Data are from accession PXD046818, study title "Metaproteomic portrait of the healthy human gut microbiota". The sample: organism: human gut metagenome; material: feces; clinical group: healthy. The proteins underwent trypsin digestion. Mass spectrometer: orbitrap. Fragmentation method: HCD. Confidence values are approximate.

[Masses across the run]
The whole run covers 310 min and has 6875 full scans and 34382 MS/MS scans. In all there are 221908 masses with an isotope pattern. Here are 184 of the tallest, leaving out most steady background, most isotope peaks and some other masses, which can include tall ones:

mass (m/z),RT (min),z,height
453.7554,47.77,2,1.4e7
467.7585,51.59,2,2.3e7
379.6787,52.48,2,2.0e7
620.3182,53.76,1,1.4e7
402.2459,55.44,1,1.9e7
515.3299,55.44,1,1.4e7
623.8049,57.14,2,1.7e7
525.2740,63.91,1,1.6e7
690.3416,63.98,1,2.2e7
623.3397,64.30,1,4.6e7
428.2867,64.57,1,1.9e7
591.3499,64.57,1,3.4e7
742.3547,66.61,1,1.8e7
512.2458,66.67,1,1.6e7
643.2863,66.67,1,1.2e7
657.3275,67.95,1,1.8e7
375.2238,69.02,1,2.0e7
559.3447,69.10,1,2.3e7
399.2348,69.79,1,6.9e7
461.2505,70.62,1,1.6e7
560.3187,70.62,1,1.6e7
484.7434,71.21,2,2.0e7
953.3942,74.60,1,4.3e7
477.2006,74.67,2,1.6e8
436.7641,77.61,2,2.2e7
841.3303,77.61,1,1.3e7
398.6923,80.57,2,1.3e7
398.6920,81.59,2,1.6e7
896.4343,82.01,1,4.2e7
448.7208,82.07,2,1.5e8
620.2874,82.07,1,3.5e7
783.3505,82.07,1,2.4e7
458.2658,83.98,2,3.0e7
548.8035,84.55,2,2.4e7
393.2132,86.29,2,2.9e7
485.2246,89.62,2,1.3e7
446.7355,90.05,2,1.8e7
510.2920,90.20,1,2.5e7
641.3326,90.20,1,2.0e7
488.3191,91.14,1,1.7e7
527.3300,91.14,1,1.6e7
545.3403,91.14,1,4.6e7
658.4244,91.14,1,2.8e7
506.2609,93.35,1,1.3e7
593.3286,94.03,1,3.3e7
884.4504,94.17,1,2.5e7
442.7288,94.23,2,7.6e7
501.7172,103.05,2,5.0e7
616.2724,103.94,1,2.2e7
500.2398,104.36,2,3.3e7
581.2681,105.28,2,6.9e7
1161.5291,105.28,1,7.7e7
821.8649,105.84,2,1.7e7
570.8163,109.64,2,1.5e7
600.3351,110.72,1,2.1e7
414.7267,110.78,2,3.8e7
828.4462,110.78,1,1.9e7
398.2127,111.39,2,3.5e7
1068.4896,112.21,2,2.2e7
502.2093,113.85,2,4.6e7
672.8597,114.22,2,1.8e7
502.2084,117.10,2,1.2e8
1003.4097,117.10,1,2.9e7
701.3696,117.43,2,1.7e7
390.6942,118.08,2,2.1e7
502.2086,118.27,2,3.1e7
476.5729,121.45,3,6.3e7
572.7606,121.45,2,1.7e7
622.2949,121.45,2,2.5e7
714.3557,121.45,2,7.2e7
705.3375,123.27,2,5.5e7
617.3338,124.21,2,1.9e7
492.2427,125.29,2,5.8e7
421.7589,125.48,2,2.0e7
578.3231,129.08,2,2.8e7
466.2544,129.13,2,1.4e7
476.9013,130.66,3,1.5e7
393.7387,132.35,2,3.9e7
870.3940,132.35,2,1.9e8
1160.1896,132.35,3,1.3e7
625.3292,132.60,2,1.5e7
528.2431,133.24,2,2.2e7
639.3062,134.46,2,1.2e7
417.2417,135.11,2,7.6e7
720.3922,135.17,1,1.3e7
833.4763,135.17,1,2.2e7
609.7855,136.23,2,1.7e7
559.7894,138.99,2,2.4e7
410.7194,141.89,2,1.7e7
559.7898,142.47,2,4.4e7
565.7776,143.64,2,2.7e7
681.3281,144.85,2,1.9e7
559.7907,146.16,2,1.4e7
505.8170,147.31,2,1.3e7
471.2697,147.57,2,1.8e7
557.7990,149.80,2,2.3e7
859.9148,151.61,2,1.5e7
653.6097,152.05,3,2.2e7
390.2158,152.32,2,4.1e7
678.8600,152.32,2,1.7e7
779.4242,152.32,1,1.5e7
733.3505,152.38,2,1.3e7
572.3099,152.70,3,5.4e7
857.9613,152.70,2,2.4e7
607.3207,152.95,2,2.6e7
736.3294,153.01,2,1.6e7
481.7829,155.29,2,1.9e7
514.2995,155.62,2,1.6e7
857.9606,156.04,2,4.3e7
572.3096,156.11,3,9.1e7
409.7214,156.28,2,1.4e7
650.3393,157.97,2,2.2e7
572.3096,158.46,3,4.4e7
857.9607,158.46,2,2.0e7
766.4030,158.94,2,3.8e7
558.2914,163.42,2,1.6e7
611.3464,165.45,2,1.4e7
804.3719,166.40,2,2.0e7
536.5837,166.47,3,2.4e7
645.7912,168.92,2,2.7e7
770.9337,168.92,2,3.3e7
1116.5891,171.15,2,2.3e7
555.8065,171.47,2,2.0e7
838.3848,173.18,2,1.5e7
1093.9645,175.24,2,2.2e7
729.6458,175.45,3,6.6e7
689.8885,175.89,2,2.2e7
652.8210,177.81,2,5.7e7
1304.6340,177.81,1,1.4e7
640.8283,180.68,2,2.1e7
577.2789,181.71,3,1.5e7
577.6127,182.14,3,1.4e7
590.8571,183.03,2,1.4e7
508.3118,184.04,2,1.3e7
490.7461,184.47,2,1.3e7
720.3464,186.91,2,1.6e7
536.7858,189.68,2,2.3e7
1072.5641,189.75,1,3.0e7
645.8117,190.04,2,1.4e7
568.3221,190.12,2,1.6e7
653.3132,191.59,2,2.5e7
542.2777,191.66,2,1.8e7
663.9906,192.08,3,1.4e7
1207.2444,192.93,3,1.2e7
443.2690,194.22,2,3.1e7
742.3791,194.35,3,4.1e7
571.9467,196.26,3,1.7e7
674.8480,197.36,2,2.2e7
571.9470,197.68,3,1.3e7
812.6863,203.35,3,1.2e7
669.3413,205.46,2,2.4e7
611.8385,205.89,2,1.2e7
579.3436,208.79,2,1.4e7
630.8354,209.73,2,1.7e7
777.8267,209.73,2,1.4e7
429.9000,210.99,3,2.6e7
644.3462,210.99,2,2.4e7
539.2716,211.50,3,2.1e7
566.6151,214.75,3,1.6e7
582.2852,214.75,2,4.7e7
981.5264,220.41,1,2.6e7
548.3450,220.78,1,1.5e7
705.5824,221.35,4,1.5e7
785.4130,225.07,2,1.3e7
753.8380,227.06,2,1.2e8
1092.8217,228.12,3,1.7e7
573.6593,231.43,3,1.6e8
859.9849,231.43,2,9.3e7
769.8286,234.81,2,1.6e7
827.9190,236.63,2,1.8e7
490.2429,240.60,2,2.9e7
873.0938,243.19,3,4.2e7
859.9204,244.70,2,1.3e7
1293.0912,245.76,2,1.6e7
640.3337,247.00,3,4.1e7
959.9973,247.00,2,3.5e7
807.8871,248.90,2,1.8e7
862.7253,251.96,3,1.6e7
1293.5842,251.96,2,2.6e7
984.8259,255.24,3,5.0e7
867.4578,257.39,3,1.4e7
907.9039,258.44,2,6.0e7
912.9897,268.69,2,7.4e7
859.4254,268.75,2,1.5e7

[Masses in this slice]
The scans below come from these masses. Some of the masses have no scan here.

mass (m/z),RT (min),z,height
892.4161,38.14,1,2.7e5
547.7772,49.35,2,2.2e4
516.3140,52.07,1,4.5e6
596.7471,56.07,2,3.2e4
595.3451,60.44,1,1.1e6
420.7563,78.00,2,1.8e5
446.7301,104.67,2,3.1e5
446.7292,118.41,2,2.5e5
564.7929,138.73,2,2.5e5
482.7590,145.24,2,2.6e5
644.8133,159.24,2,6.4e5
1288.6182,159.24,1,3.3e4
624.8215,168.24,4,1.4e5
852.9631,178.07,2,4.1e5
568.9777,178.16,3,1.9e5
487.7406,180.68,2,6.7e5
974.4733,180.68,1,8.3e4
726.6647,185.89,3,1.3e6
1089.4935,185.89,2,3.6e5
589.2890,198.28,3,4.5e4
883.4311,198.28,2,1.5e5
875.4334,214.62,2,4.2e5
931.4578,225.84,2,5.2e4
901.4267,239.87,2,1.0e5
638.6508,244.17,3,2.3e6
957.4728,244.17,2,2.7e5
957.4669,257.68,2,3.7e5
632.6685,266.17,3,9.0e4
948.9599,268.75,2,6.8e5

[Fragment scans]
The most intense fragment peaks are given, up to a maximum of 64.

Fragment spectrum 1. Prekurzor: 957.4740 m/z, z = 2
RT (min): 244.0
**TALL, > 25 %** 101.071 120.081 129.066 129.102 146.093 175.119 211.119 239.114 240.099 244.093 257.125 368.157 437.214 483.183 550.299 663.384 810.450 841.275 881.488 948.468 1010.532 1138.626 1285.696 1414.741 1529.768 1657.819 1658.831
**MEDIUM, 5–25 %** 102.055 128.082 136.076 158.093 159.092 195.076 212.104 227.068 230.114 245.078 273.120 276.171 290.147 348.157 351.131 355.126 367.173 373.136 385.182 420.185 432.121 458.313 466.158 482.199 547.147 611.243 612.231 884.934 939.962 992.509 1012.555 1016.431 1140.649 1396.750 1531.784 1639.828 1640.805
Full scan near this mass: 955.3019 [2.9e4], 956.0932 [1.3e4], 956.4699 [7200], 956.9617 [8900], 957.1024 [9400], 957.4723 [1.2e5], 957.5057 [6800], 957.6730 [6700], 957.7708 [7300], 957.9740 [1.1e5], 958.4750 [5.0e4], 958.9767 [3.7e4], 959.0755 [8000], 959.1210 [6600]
Candidates:
1) QQQDEFKEAFLLFDR - confident
Peak annotations:
175.12 → y1
1010.53 → y8
1138.63 → y9
881.49 → y7
240.10 → b2-NH3
101.07 → a1
1285.70 → y10
257.13 → b2
1529.77 → y12
239.11 → b2-H2O
483.18 → b4-NH3
810.45 → y6
120.08 → imm F
1414.74 → y11
1658.83 → y13 13C
550.30 → y4
368.16 → b3-NH3
244.09 → int. QD
1657.82 → y13
437.21 → y3
663.38 → y5
948.47 → precursor-H2O 2+
373.14 → int. QDE
1640.81 → y13-NH3
482.20 → b4-H2O
245.08 → int. DE
290.15 → y2
355.13 → int. QDE-H2O
276.17 → int. FK
367.17 → b3-H2O
420.19 → y3-NH3
158.09 → y1-NH3
611.24 → b5-H2O
273.12 → y2-NH3
884.93 → y14-NH3 2+
227.07 → int. DE-H2O
1016.43 → b8-NH3
102.06 → imm E
612.23 → b5-NH3
348.16 → int. EAF
1639.83 → y13-H2O
385.18 → b3

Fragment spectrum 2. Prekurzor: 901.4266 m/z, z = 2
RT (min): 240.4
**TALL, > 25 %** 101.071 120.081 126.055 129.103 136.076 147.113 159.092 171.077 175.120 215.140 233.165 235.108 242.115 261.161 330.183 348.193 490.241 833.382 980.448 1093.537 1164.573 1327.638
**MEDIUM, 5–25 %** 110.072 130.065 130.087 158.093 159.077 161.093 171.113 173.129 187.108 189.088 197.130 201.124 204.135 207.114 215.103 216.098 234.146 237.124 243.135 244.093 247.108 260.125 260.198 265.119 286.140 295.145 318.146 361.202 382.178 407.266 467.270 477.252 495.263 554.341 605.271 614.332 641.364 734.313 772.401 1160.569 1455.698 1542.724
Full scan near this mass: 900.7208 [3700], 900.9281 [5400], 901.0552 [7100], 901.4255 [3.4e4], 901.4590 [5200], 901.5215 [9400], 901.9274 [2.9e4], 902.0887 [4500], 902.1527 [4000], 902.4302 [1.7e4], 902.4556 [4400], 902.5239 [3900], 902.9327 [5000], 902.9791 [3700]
Candidates:
1) TSASQYALFVEDEWR - confident
Peak annotations:
120.08 → imm F
136.08 → imm Y
1164.57 → y9
980.45 → y7
1327.64 → y10
1093.54 → y8
261.16 → int. LF
175.12 → y1
159.09 → imm W
348.19 → int. YAL
171.08 → b2-H2O
242.12 → b3-H2O
233.17 → int. LF-CO
490.24 → y3
101.07 → imm Q
235.11 → int. YA
833.38 → y6
216.10 → int. SQ
189.09 → b2
361.20 → y2
495.26 → int. YALF
159.08 → int. SA
734.31 → y5
1455.70 → y11
260.13 → b3
605.27 → y4
161.09 → a2
1542.72 → y12
207.11 → int. YA-CO
158.09 → y1-NH3

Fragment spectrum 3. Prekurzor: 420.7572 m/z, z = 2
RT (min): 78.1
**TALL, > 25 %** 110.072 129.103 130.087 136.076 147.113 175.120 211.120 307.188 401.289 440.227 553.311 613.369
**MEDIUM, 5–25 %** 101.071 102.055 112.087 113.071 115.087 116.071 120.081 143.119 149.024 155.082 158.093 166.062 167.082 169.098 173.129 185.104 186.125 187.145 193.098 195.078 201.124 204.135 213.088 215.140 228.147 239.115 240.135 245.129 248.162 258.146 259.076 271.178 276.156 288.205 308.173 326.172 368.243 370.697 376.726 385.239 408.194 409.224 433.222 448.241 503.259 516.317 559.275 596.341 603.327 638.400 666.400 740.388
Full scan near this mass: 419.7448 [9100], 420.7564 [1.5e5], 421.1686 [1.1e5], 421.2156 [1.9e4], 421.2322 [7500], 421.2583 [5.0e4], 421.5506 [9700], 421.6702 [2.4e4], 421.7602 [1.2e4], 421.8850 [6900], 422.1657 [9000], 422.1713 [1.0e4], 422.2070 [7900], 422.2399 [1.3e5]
Candidates:
1) ARPDLLR - probable
Peak annotations:
613.37 → y5
175.12 → y1
211.12 → b2-NH3
440.23 → b4
553.31 → b5
401.29 → y3
307.19 → y5 2+
228.15 → b2
516.32 → y4
158.09 → y1-NH3
376.73 → y6-NH3 2+
213.09 → int. PD
326.17 → int. PDL
112.09 → imm R-NH3
666.40 → b6
638.40 → a6
308.17 → b3-NH3
271.18 → y2-NH3
288.21 → y2
596.34 → y5-NH3
385.24 → y6 2+

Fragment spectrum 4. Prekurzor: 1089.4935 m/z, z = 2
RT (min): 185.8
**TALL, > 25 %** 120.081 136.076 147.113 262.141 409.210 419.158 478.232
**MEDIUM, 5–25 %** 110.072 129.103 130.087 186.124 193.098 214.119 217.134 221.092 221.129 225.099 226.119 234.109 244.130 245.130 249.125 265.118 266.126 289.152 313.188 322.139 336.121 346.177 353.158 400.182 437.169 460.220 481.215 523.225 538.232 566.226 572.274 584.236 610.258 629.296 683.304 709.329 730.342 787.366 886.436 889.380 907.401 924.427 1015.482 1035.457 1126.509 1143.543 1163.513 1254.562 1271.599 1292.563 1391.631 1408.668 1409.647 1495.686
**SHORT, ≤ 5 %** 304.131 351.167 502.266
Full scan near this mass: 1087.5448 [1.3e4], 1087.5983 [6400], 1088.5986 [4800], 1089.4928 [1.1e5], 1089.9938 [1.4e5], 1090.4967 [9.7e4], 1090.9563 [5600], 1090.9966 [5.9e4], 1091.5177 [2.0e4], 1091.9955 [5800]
Candidates:
1) DGYTFVSHQQEVGTGYFDK - confident
Peak annotations:
136.08 → imm Y
262.14 → y2
409.21 → y3
419.16 → b4-H2O
147.11 → y1
120.08 → imm F
437.17 → b4
129.10 → y1-H2O
336.12 → b3
787.37 → y7
566.23 → b5-H2O
130.09 → y1-NH3
110.07 → imm H
1495.69 → y13
886.44 → y8
629.30 → y5
249.13 → int. TF
1292.56 → b11
572.27 → y4
225.10 → int. SH
730.34 → y6
584.24 → b5
1035.46 → b9
1408.67 → y12
1163.51 → b10
193.10 → int. GY-CO
1271.60 → y11
221.13 → int. TF-CO
353.16 → int. SHQ
907.40 → b8
1391.63 → b12
1015.48 → y9
481.22 → int. SHQQ
322.14 → int. GYT
1143.54 → y10
244.13 → y2-H2O
1254.56 → y11-NH3
1126.51 → y10-NH3
266.13 → int. HQ
683.30 → b6
221.09 → int. GY
265.12 → int. YT
523.23 → int. HQQE
889.38 → b8-H2O
304.13 → int. GYT-H2O

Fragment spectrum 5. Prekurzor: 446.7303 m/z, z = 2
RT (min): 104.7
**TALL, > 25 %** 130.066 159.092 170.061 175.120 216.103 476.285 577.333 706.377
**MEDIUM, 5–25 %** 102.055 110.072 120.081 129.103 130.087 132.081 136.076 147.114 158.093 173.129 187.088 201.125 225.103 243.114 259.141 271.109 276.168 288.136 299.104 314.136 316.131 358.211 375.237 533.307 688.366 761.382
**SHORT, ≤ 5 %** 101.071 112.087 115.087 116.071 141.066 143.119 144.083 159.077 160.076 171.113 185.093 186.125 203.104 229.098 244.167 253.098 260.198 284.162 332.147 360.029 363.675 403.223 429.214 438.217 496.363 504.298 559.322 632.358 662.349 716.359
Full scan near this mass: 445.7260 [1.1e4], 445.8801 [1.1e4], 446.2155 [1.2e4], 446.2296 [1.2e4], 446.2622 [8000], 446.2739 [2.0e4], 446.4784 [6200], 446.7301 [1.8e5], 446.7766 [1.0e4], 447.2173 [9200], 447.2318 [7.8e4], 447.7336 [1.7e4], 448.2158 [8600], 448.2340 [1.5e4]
Candidates:
1) WETTISR - confident
Peak annotations:
159.09 → imm W
577.33 → y5
706.38 → y6
175.12 → y1
476.29 → y4
688.37 → y6-H2O
288.14 → a2
375.24 → y3
173.13 → int. IS-CO
158.09 → y1-NH3
201.13 → int. IS
316.13 → b2
102.06 → imm E
358.21 → y3-NH3
314.14 → int. ETT-H2O
185.09 → int. TT-H2O
559.32 → y5-H2O
203.10 → int. TT
112.09 → imm R-NH3
438.22 → precursor-NH3 2+
332.15 → int. ETT
403.22 → int. TTIS

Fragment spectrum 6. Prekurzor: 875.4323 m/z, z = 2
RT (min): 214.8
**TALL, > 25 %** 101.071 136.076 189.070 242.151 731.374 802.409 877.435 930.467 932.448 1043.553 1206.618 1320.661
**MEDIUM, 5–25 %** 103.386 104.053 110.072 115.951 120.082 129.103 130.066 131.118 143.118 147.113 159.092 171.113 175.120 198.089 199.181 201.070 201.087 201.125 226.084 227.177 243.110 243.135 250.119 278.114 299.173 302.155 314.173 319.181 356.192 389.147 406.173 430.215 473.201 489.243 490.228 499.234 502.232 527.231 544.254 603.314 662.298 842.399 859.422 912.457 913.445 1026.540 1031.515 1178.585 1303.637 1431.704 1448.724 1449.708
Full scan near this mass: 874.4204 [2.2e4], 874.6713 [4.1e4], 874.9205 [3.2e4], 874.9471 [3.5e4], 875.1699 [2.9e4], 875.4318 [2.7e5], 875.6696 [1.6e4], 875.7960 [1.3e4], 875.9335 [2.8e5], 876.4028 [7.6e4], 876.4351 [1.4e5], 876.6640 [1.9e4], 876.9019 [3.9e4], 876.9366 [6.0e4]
Candidates:
1) MGLQNYLQAQIREEG - confident
Peak annotations:
1043.55 → y9
930.47 → y8
1320.66 → y11
802.41 → y7
1206.62 → y10
136.08 → imm Y
189.07 → b2
101.07 → imm Q
242.15 → int. LQ
731.37 → y6
490.23 → y4
302.16 → b3
243.11 → int. QN
104.05 → imm M
430.22 → b4
603.31 → y5
913.45 → y8-NH3
1431.70 → y12-NH3
299.17 → int. GLQ
527.23 → b5-NH3
1448.72 → y12
143.12 → int. GL-CO
1303.64 → y11-NH3
171.11 → int. GL
278.11 → int. NY
406.17 → int. QNY
544.25 → b5
912.46 → y8-H2O
356.19 → int. LQN
250.12 → int. NY-CO
473.20 → y4-NH3

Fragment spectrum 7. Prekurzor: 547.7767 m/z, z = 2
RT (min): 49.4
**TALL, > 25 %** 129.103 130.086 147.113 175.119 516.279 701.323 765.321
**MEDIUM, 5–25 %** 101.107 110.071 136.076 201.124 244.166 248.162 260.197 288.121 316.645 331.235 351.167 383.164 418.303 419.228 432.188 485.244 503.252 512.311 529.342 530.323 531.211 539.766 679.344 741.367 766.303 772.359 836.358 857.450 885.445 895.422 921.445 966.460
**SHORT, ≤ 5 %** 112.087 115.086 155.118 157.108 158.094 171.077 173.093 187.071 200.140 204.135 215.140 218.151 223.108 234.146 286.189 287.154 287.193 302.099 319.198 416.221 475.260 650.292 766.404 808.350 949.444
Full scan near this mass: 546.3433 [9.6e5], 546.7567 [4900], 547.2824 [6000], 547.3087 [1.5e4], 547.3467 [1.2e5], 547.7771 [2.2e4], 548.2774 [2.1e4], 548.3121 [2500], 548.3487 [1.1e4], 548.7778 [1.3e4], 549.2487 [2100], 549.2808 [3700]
Candidates:
1) KAESPYGNTK - confident
Peak annotations:
129.10 → y1-H2O
147.11 → y1
130.09 → y1-NH3
136.08 → imm Y
679.34 → y6
966.46 → y9
419.23 → y4
248.16 → y2
895.42 → y8
101.11 → a1
288.12 → int. AES
432.19 → int. PYGN
949.44 → y9-NH3
200.14 → b2
416.22 → b4

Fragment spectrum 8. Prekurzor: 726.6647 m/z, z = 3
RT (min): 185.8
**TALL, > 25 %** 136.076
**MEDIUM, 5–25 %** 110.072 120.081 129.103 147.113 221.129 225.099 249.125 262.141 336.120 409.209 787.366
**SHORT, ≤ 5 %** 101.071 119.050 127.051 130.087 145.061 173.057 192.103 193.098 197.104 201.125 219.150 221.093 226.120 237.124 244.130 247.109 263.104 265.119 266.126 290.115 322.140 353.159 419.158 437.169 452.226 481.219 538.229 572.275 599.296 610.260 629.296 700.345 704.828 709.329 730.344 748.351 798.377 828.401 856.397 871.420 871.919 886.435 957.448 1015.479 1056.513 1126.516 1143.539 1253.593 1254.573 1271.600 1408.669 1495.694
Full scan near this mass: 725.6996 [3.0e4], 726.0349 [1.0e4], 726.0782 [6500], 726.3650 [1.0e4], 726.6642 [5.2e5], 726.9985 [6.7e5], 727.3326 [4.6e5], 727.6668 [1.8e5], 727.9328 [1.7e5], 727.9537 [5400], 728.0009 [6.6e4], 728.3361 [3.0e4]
Same neutral mass as scan 4, in a different charge state and at about the same time. Recurring here: that scan's y5, y6, y7, y8, y9, y10, y11 and y13.
Candidates:
1) DGYTFVSHQQEVGTGYFDK - confident
Peak annotations:
136.08 → imm Y
120.08 → imm F
262.14 → y2
787.37 → y7
147.11 → y1
409.21 → y3
221.13 → int. TF-CO
110.07 → imm H
129.10 → y1-H2O
225.10 → int. SH
249.13 → int. TF
336.12 → b3
629.30 → y5
419.16 → b4-H2O
886.44 → y8
193.10 → int. GY-CO
130.09 → y1-NH3
173.06 → b2
145.06 → a2
1271.60 → y11
353.16 → int. SHQ
437.17 → b4
1254.57 → y11-NH3
572.28 → y4
1143.54 → y10
1015.48 → y9
730.34 → y6
197.10 → int. SH-CO
266.13 → int. HQ
237.12 → int. YT-CO
748.35 → y13 2+
704.83 → y12 2+
1126.52 → y10-NH3
221.09 → int. GY
265.12 → int. YT
322.14 → int. GYT
101.07 → imm Q
871.92 → y15 2+ 13C
244.13 → y2-H2O
452.23 → int. VSHQ
247.11 → int. YT-H2O
1495.69 → y13
871.42 → y15 2+
1253.59 → y11-H2O
263.10 → int. FD
481.22 → int. SHQQ

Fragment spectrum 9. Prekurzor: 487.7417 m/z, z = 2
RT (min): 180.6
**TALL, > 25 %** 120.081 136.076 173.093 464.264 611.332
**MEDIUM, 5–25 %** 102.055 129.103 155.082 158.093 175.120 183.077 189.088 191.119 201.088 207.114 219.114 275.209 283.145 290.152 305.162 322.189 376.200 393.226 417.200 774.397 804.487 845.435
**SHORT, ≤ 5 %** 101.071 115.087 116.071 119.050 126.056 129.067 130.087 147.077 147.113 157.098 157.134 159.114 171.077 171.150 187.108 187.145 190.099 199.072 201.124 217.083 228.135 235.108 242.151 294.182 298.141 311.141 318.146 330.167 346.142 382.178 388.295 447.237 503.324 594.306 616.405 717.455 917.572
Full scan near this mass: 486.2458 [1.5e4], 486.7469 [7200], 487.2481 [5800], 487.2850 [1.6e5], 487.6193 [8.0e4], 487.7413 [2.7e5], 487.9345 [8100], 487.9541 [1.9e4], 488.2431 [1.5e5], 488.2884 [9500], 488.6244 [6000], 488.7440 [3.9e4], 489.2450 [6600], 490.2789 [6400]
Candidates:
1) EAYFAAFR - confident
Peak annotations:
136.08 → imm Y
120.08 → imm F
464.26 → y4
611.33 → y5
173.09 → a2
774.40 → y6
175.12 → y1
393.23 → y3
201.09 → b2
305.16 → y2-NH3
102.06 → a1
283.15 → int. YF-CO
219.11 → int. FA
183.08 → b2-H2O
322.19 → y2
191.12 → int. FA-CO
207.11 → int. AY-CO
290.15 → int. FAA
376.20 → y3-NH3
845.44 → y7
158.09 → y1-NH3
382.18 → int. AYF
311.14 → int. YF
447.24 → y4-NH3
346.14 → b3-H2O
594.31 → y5-NH3
235.11 → int. AY

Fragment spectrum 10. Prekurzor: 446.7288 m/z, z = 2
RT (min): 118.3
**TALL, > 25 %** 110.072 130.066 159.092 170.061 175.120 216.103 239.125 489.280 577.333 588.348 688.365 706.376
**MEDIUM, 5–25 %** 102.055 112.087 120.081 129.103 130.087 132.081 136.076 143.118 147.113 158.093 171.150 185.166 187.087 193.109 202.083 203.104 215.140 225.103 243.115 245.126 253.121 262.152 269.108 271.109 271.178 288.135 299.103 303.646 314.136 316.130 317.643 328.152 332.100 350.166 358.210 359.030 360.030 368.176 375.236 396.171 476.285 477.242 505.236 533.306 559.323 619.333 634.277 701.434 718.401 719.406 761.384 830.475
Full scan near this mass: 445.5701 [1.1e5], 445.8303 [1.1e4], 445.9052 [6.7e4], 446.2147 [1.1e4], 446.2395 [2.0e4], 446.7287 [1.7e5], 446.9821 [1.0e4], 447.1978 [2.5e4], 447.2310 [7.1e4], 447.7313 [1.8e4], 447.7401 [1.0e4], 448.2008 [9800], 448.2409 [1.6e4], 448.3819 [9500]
Same precursor as scan 5, but 14 min later. Shared peaks include that scan's b2, y1, y3, y4, y5 and y6.
Candidates:
1) WETTISR - confident
Peak annotations:
159.09 → imm W
577.33 → y5
706.38 → y6
175.12 → y1
688.37 → y6-H2O
102.06 → imm E
476.29 → y4
245.13 → y2-NH3
262.15 → y2
158.09 → y1-NH3
375.24 → y3
288.14 → a2
112.09 → imm R-NH3
559.32 → y5-H2O
358.21 → y3-NH3
316.13 → b2

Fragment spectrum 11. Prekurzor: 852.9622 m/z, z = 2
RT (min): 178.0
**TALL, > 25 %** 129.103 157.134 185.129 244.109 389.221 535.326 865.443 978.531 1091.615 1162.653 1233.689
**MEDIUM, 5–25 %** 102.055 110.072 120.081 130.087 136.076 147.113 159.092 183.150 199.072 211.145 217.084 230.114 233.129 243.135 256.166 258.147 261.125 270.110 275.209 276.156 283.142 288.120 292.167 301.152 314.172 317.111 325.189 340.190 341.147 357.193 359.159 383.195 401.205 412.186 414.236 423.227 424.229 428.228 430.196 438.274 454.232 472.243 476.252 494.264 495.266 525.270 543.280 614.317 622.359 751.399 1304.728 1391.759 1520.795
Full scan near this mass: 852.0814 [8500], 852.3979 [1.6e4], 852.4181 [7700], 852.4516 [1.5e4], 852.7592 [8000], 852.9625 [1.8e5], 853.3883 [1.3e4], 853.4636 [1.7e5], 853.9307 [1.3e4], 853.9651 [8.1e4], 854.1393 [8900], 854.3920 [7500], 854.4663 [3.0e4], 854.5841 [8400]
Candidates:
1) ALESAAALLNESPYKK - confident
Peak annotations:
157.13 → a2
185.13 → b2
535.33 → y4
129.10 → y1-H2O
978.53 → y8
1162.65 → y10
1233.69 → y11
1091.62 → y9
865.44 → y7
389.22 → int. PYK
622.36 → y5
314.17 → b3
147.11 → y1
136.08 → imm Y
1391.76 → y13
275.21 → y2
301.15 → int. SAAA
270.11 → int. ESA-H2O
230.11 → int. SAA
1304.73 → y12
102.06 → imm E
383.20 → b4-H2O
543.28 → b6
1520.80 → y14
454.23 → b5-H2O
261.13 → int. PY
199.07 → int. ES-H2O
401.21 → b4
130.09 → y1-NH3
243.14 → int. LE
359.16 → int. ESAA
525.27 → b6-H2O
751.40 → y6
288.12 → int. ESA
256.17 → int. AAL
472.24 → b5
217.08 → int. ES
476.25 → int. SPYK
292.17 → int. YK
233.13 → int. PY-CO
438.27 → y3
614.32 → b7

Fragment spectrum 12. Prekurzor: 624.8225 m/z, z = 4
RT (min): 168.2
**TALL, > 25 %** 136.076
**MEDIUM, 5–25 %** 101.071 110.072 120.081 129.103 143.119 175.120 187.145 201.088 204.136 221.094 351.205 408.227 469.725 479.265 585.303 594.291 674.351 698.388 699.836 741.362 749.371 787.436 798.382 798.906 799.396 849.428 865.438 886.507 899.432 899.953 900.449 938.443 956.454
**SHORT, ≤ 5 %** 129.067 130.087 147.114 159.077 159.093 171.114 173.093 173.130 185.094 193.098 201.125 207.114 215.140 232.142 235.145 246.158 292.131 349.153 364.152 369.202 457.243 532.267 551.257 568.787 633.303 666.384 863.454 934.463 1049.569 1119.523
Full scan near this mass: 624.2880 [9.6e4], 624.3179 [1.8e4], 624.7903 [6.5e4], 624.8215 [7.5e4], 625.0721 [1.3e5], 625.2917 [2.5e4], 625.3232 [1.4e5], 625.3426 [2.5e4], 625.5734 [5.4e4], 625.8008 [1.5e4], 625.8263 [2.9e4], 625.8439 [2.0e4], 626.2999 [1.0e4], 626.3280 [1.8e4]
Candidates:
1) KAQEAGITTVVFDRN[Deamidated]GYLYHGR - confident
Peak annotations:
136.08 → imm Y
749.37 → y12 2+
900.45 → y15 2+ 13C
849.43 → y14 2+
585.30 → b6
699.84 → y11 2+
120.08 → imm F
798.91 → y13 2+
865.44 → y7
101.07 → imm Q
899.95 → y15 2+
175.12 → y1
187.15 → int. IT-CO
221.09 → int. GY
201.09 → int. EA
110.07 → imm H
698.39 → b7
143.12 → int. GI-CO
369.20 → y3
129.07 → int. AG
532.27 → y4
173.09 → int. EA-CO
173.13 → int. TV-CO
568.79 → y9 2+
201.13 → int. TV
171.11 → int. GI
215.14 → int. IT
193.10 → int. GY-CO
232.14 → y2
457.24 → b4

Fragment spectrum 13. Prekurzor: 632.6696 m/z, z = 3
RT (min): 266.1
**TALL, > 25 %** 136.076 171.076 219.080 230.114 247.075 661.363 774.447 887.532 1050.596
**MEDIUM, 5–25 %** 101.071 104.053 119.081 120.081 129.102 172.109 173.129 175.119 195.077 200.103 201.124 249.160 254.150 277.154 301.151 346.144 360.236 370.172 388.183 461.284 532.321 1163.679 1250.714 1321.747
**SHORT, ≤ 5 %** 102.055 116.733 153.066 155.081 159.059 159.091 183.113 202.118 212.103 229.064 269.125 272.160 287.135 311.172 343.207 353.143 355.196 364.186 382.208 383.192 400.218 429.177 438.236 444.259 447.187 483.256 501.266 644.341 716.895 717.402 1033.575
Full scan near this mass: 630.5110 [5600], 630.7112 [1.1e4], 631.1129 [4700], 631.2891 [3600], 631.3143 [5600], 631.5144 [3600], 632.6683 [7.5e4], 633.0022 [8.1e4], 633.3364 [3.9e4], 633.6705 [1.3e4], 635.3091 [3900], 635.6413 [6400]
Candidates:
1) DMVTQASLYLLEATGKR - confident
Peak annotations:
219.08 → a2
247.08 → b2
774.45 → y7
1050.60 → y9
887.53 → y8
661.36 → y6
230.11 → int. TQ
136.08 → imm Y
1250.71 → y11
1321.75 → y12
532.32 → y5
175.12 → y1
1163.68 → y10
301.15 → int. TQA
201.12 → int. VT
173.13 → int. VT-CO
101.07 → imm Q
461.28 → y4
254.15 → int. ASL-H2O
249.16 → int. LY-CO
346.14 → b3
277.15 → int. LY
200.10 → int. QA
360.24 → y3
388.18 → int. TQAS
172.11 → y3-NH3 2+
104.05 → imm M
287.14 → int. QAS
183.11 → int. VT-H2O
364.19 → int. SLY
269.13 → int. QAS-H2O
272.16 → int. ASL
229.06 → b2-H2O
717.40 → y13-NH3 2+ 13C
202.12 → int. TQ-CO
644.34 → y6-NH3
212.10 → int. TQ-H2O
400.22 → int. VTQA
444.26 → y4-NH3
1033.58 → y9-NH3
716.90 → y13-NH3 2+
429.18 → b4-H2O
447.19 → b4
102.06 → imm E
343.21 → y3-NH3

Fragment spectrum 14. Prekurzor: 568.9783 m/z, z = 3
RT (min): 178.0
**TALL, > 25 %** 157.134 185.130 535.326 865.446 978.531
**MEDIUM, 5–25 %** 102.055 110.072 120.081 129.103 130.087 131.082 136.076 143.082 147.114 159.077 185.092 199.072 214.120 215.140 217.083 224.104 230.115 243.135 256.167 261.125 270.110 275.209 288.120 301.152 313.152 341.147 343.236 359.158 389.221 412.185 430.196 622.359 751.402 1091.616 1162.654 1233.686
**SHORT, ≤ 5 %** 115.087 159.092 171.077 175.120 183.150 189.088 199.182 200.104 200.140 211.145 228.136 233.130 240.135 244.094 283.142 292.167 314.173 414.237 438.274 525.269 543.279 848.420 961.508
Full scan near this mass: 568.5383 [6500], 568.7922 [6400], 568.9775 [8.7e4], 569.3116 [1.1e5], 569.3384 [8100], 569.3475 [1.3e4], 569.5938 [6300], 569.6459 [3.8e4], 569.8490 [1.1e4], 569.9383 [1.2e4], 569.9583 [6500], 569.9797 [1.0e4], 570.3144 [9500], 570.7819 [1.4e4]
Same neutral mass as scan 11, at another charge and at about the same time. Shared peaks include scan 11's y4, y5, y6, y7, y8, y9, y10 and y11.
Candidates:
1) ALESAAALLNESPYKK - confident
Peak annotations:
157.13 → a2
185.13 → b2
978.53 → y8
865.45 → y7
535.33 → y4
129.10 → y1-H2O
230.12 → int. SAA
1091.62 → y9
622.36 → y5
270.11 → int. ESA-H2O
301.15 → int. SAAA
159.08 → int. SA
1162.65 → y10
136.08 → imm Y
389.22 → int. PYK
275.21 → y2
102.06 → imm E
147.11 → y1
288.12 → int. ESA
199.07 → int. ES-H2O
214.12 → int. AAA
751.40 → y6
143.08 → int. AA
131.08 → int. SA-CO
217.08 → int. ES
359.16 → int. ESAA
215.14 → int. LE-CO
256.17 → int. AAL
243.14 → int. LE
261.13 → int. PY
130.09 → y1-NH3
1233.69 → y11
185.09 → int. SP
200.14 → int. LN-CO
292.17 → int. YK
189.09 → int. ES-CO
848.42 → y7-NH3
233.13 → int. PY-CO
228.14 → int. LN
543.28 → b6
244.09 → int. NE
438.27 → y3
115.09 → int. AA-CO
525.27 → b6-H2O
314.17 → b3
961.51 → y8-NH3

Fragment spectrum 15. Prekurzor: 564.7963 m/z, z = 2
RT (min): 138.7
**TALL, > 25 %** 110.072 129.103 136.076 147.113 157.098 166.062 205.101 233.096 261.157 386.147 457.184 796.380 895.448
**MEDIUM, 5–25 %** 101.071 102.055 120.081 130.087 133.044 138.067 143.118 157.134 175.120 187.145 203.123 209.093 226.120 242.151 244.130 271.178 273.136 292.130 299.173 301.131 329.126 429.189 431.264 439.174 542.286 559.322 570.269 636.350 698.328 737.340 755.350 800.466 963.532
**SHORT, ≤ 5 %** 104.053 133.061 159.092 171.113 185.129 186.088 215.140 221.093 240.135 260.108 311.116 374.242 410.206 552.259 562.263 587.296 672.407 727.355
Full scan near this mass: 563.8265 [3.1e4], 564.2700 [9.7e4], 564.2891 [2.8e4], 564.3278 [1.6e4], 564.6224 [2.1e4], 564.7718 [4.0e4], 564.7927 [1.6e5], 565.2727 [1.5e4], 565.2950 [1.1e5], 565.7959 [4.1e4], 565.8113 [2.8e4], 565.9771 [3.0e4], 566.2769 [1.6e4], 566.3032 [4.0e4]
Candidates:
1) [Formyl]-HYGALQGLNK - probable
Peak annotations:
166.06 → b1
110.07 → imm H
129.10 → y1-H2O
457.18 → b4
136.08 → imm Y
261.16 → y2
386.15 → b3
147.11 → y1
130.09 → y1-NH3
800.47 → y8
301.13 → a2
244.13 → y2-NH3
101.07 → imm Q
431.26 → y4
329.13 → b2
755.35 → b7
138.07 → a1
570.27 → b5
429.19 → a4
299.17 → int. LQG
242.15 → int. LQ
143.12 → int. GL-CO
737.34 → b7-H2O
292.13 → int. YGA
963.53 → y9
157.13 → int. AL-CO
439.17 → b4-H2O
559.32 → y5
698.33 → b6
672.41 → y6
727.36 → a7
311.12 → b2-H2O
374.24 → y3
221.09 → int. YG
185.13 → int. AL
552.26 → b5-H2O
186.09 → int. QG
171.11 → int. GL

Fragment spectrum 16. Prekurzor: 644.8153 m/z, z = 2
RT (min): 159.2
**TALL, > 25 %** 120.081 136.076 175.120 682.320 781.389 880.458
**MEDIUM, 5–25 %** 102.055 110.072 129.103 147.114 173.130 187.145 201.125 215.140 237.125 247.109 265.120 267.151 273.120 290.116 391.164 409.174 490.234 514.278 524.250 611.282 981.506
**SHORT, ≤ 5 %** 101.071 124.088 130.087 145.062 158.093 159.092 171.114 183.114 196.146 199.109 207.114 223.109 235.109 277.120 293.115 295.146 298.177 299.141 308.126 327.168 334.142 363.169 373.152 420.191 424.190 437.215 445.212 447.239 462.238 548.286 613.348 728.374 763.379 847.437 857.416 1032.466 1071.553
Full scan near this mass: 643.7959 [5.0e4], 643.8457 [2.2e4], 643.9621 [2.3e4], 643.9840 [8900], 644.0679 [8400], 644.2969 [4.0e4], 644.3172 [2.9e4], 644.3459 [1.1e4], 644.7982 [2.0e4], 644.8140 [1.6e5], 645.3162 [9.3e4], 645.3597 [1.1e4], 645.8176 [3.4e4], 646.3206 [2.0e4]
Candidates:
1) GSYTVVASSFDR - confident
Peak annotations:
136.08 → imm Y
781.39 → y7
120.08 → imm F
682.32 → y6
175.12 → y1
880.46 → y8
391.16 → b4-H2O
981.51 → y9
611.28 → y5
247.11 → int. YT-H2O
290.12 → b3-H2O
265.12 → int. YT
409.17 → b4
173.13 → int. TV-CO
201.13 → int. TV
490.23 → b5-H2O
237.13 → int. YT-CO
524.25 → y4
273.12 → y2-NH3
207.11 → int. SF-CO
308.13 → b3
420.19 → y3-NH3
145.06 → b2
235.11 → int. SF
158.09 → y1-NH3
171.11 → int. VA
763.38 → y7-H2O
437.22 → y3
183.11 → int. TV-H2O

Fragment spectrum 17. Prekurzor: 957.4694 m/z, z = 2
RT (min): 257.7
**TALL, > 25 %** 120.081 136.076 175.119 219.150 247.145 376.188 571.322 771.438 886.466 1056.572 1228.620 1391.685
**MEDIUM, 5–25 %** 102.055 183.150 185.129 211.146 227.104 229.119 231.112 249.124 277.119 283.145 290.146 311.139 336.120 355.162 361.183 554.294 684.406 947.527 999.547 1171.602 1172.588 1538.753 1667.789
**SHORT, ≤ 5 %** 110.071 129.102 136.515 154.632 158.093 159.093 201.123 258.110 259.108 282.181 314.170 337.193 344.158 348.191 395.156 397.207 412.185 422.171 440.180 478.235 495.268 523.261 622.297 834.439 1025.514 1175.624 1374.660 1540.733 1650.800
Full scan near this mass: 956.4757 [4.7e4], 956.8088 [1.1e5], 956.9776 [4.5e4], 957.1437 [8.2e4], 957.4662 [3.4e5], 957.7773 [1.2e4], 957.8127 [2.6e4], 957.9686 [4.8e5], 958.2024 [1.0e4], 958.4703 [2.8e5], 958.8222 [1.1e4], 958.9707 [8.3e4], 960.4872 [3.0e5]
Candidates:
1) FVEFYGDGLDSLPLADR - confident
Peak annotations:
219.15 → a2
120.08 → imm F
247.15 → b2
1228.62 → y12
376.19 → b3
571.32 → y5
175.12 → y1
1056.57 → y10
136.08 → imm Y
771.44 → y7
1391.69 → y13
886.47 → y8
249.12 → int. EF-CO
1171.60 → y11
277.12 → int. EF
554.29 → y5-NH3
229.12 → int. VE
1538.75 → y14
1667.79 → y15
283.15 → int. FY-CO
183.15 → int. LP-CO
684.41 → y6
999.55 → y9
361.18 → y3
185.13 → int. LA
211.15 → int. LP
311.14 → int. FY
102.06 → imm E
290.15 → y2
336.12 → int. YGD
523.26 → b4
422.17 → int. EFY-H2O
282.18 → int. PLA
158.09 → y1-NH3
440.18 → int. EFY
397.21 → int. PLAD
201.12 → int. SL
259.11 → int. EF-H2O
348.19 → a3
344.16 → y3-NH3
1374.66 → y13-NH3

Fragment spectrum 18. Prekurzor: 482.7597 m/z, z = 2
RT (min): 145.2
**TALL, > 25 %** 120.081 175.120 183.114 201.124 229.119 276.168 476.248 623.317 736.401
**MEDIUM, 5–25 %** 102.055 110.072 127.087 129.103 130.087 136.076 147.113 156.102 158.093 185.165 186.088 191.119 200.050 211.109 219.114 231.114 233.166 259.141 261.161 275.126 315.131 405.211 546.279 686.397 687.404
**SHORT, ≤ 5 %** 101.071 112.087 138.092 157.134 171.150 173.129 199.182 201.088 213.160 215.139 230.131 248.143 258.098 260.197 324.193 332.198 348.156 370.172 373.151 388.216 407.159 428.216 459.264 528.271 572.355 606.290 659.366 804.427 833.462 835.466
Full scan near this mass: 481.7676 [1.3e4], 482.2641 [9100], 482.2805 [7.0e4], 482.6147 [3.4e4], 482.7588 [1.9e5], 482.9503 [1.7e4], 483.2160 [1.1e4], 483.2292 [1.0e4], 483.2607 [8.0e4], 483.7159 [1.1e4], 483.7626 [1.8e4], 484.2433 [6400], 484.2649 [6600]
Candidates:
1) EVIFAETR - confident
Peak annotations:
201.12 → a2
623.32 → y5
736.40 → y6
476.25 → y4
120.08 → imm F
276.17 → y2
229.12 → b2
175.12 → y1
233.17 → int. IF-CO
259.14 → y2-NH3
405.21 → y3
102.06 → a1
211.11 → b2-H2O
158.09 → y1-NH3
261.16 → int. IF
185.17 → int. VI-CO
219.11 → int. FA
191.12 → int. FA-CO
324.19 → b3-H2O
201.09 → int. AE
348.16 → int. FAE
332.20 → int. IFA
606.29 → y5-NH3
835.47 → y7
213.16 → int. VI
112.09 → imm R-NH3

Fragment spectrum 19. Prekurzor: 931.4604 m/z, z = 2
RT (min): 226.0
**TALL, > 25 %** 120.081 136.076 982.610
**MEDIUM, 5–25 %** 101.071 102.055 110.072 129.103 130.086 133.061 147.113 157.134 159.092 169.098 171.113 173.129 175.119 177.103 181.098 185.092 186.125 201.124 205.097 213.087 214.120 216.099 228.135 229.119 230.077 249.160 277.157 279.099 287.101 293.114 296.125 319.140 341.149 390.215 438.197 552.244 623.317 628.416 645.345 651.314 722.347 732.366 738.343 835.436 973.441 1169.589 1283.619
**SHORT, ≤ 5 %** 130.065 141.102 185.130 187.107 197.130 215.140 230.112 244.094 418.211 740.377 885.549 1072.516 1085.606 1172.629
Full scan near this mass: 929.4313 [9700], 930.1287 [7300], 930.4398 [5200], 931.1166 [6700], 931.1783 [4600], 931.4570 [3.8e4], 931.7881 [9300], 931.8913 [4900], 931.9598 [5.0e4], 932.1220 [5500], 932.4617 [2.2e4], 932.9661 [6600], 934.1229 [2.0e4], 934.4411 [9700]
Candidates:
1) GFGGVQVSPPNENVAIYN - probable
Peak annotations:
136.08 → imm Y
120.08 → imm F
296.13 → y2
552.24 → int. PPNEN
651.31 → int. PPNENV
101.07 → imm Q
133.06 → y1
390.22 → a5
279.10 → y2-NH3
645.35 → b7
438.20 → int. PPNE
732.37 → b8
1283.62 → b13
102.06 → imm E
205.10 → b2
177.10 → a2
214.12 → int. GGV
319.14 → b4
341.15 → int. PNE
418.21 → b5

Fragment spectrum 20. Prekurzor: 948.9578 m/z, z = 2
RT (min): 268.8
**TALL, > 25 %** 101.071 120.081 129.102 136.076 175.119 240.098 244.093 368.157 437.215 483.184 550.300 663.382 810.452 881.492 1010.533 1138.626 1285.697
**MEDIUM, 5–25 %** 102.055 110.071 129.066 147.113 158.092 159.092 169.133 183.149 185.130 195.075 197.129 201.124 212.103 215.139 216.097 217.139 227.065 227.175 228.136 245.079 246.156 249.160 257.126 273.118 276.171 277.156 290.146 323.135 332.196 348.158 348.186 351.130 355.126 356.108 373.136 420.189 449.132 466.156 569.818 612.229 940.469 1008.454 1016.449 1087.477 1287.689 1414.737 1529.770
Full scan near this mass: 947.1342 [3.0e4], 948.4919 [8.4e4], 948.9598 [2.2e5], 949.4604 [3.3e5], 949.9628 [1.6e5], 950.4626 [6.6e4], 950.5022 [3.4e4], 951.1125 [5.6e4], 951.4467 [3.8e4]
Relative to scan 1, the neutral mass is about 17.03 Da lighter. The peaks in common include scan 1's y5, y6, y7, y8, y9, y10, y11 and y12. Moved by the same mass: scan 1's b2 to 240.10, b3 to 368.16.
Candidates:
1) [Gln->pyro-Glu]-QQQDEFKEAFLLFDR - confident
Peak annotations:
1010.53 → y8
175.12 → y1
881.49 → y7
120.08 → imm F
1138.63 → y9
240.10 → b2
483.18 → b4
368.16 → b3
244.09 → int. QD
1285.70 → y10
101.07 → imm Q
810.45 → y6
550.30 → y4
663.38 → y5
437.22 → y3
466.16 → b4-NH3
373.14 → int. QDE
1529.77 → y12
276.17 → int. FK
212.10 → a2
420.19 → y3-NH3
351.13 → b3-NH3
1414.74 → y11
245.08 → int. DE
290.15 → y2
612.23 → b5
355.13 → int. QDE-H2O
227.07 → int. DE-H2O
273.12 → y2-NH3
102.06 → imm E
348.16 → int. EAF
257.13 → int. QQ
569.82 → y9 2+
1087.48 → b9
158.09 → y1-NH3
216.10 → int. QD-CO
227.18 → int. LL
332.20 → int. AFL

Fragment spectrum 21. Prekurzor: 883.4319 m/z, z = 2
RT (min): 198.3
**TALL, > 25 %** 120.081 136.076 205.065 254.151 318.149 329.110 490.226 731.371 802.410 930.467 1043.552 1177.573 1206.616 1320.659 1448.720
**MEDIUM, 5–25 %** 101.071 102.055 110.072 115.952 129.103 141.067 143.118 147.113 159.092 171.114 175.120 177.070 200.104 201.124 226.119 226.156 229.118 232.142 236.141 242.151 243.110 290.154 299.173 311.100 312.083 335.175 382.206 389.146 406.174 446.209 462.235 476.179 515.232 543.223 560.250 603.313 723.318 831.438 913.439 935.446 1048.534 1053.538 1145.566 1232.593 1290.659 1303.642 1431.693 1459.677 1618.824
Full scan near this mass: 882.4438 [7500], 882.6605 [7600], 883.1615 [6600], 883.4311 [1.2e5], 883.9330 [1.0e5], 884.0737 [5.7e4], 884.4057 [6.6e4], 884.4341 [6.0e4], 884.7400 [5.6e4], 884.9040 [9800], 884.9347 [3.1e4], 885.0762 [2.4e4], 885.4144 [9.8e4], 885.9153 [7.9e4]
Relative to scan 6, this peptide measures about 16.00 Da heavier. Shared peaks include scan 6's y5, y6, y7, y8, y9, y10, y11 and y12. Shifted by that mass: that scan's b2 to 205.07, b3 to 318.15, b4 to 446.21, b5 to 560.25.
Candidates:
1) M[Oxidation]GLQNYLQAQIREEG - confident
Peak annotations:
1043.55 → y9
318.15 → b3
930.47 → y8
205.07 → b2
1320.66 → y11
802.41 → y7
1206.62 → y10
1448.72 → y12
136.08 → imm Y
490.23 → y4
731.37 → y6
254.15 → b3-CH4SO
101.07 → imm Q
1431.69 → y12-NH3
290.15 → a3
177.07 → a2
603.31 → y5
446.21 → b4
243.11 → int. QN
913.44 → y8-NH3
242.15 → int. LQ
102.06 → imm E
1303.64 → y11-NH3
406.17 → int. QNY
141.07 → b2-CH4SO
543.22 → b5-NH3
560.25 → b5
723.32 → b6
1618.82 → y14
200.10 → int. QA
171.11 → int. GL
299.17 → int. GLQ
143.12 → int. GL-CO

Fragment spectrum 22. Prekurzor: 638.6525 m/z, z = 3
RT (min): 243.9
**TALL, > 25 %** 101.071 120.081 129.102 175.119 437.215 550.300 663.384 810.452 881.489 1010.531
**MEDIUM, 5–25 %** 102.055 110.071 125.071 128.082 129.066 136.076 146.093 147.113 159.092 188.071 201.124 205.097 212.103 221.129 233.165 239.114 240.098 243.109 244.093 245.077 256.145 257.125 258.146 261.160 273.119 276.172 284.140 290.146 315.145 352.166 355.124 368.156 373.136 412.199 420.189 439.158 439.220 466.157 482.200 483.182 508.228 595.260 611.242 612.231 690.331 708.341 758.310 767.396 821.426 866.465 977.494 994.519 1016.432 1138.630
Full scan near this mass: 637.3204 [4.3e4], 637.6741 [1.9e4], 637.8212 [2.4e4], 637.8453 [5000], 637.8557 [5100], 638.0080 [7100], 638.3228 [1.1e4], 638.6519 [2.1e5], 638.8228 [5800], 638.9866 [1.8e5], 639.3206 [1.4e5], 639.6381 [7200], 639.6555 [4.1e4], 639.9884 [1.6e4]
Same neutral mass as scan 1, at another charge and at about the same time. Recurring here: that scan's y2, y3, y4, y5, y6, y7, y8 and y9.
Candidates:
1) QQQDEFKEAFLLFDR - confident
Peak annotations:
120.08 → imm F
550.30 → y4
175.12 → y1
1010.53 → y8
663.38 → y5
881.49 → y7
437.22 → y3
810.45 → y6
101.07 → a1
240.10 → b2-NH3
611.24 → b5-H2O
482.20 → b4-H2O
239.11 → b2-H2O
1138.63 → y9
102.06 → imm E
233.17 → int. FL-CO
483.18 → b4-NH3
758.31 → b6-H2O
257.13 → b2
508.23 → b8-H2O 2+
420.19 → y3-NH3
290.15 → y2
368.16 → b3-NH3
273.12 → y2-NH3
612.23 → b5-NH3
244.09 → int. QD
276.17 → int. FK
373.14 → int. QDE
1016.43 → b8-NH3
245.08 → int. DE
261.16 → int. FL
258.15 → int. KE
355.12 → int. QDE-H2O

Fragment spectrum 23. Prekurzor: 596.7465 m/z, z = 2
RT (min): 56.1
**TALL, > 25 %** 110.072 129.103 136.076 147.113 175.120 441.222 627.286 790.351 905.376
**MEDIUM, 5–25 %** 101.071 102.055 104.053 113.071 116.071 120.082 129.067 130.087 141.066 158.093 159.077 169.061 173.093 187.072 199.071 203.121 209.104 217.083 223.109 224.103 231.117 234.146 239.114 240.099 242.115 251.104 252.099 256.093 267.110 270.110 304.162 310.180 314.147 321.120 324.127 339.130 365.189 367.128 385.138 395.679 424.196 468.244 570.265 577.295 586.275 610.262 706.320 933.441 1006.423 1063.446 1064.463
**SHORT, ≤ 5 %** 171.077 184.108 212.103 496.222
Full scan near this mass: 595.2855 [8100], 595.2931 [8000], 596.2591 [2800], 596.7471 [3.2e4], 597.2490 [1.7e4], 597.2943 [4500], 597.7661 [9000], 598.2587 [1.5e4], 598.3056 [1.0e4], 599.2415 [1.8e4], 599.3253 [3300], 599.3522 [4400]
Candidates:
1) EGTDYGEHER - confident
Peak annotations:
627.29 → y5
136.08 → imm Y
175.12 → y1
790.35 → y6
110.07 → imm H
441.22 → y3
905.38 → y7
102.06 → a1
169.06 → b2-H2O
187.07 → b2
304.16 → y2
270.11 → b3-H2O
395.68 → y6 2+
159.08 → a2
385.14 → b4-H2O
570.27 → y4
158.09 → y1-NH3
610.26 → y5-NH3
1006.42 → y8
314.15 → y5 2+
217.08 → int. TD
267.11 → int. EH
424.20 → y3-NH3
1063.45 → y9
199.07 → int. TD-H2O
239.11 → int. EH-CO

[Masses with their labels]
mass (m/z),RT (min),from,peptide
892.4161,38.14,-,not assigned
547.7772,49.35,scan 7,KAESPYGNTK
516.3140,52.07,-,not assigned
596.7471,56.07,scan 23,EGTDYGEHER
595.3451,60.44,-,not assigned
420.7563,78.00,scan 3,ARPDLLR
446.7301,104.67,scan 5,WETTISR
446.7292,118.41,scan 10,WETTISR
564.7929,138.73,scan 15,[Formyl]-HYGALQGLNK
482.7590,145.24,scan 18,EVIFAETR
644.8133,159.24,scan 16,GSYTVVASSFDR
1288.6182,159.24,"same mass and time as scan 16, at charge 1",GSYTVVASSFDR
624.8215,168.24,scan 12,KAQEAGITTVVFDRN[Deamidated]GYLYHGR
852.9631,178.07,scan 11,ALESAAALLNESPYKK
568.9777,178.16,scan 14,ALESAAALLNESPYKK
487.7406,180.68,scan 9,EAYFAAFR
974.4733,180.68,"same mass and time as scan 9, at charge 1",EAYFAAFR
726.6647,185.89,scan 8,DGYTFVSHQQEVGTGYFDK
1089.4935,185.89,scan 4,DGYTFVSHQQEVGTGYFDK
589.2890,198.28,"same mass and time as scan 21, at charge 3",M[Oxidation]GLQNYLQAQIREEG
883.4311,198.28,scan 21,M[Oxidation]GLQNYLQAQIREEG
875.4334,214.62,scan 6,MGLQNYLQAQIREEG
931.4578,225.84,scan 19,GFGGVQVSPPNENVAIYN
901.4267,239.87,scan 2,TSASQYALFVEDEWR
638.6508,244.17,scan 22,QQQDEFKEAFLLFDR
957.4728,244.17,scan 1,QQQDEFKEAFLLFDR
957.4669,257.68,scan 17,FVEFYGDGLDSLPLADR
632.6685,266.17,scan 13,DMVTQASLYLLEATGKR
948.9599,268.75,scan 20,[Gln->pyro-Glu]-QQQDEFKEAFLLFDR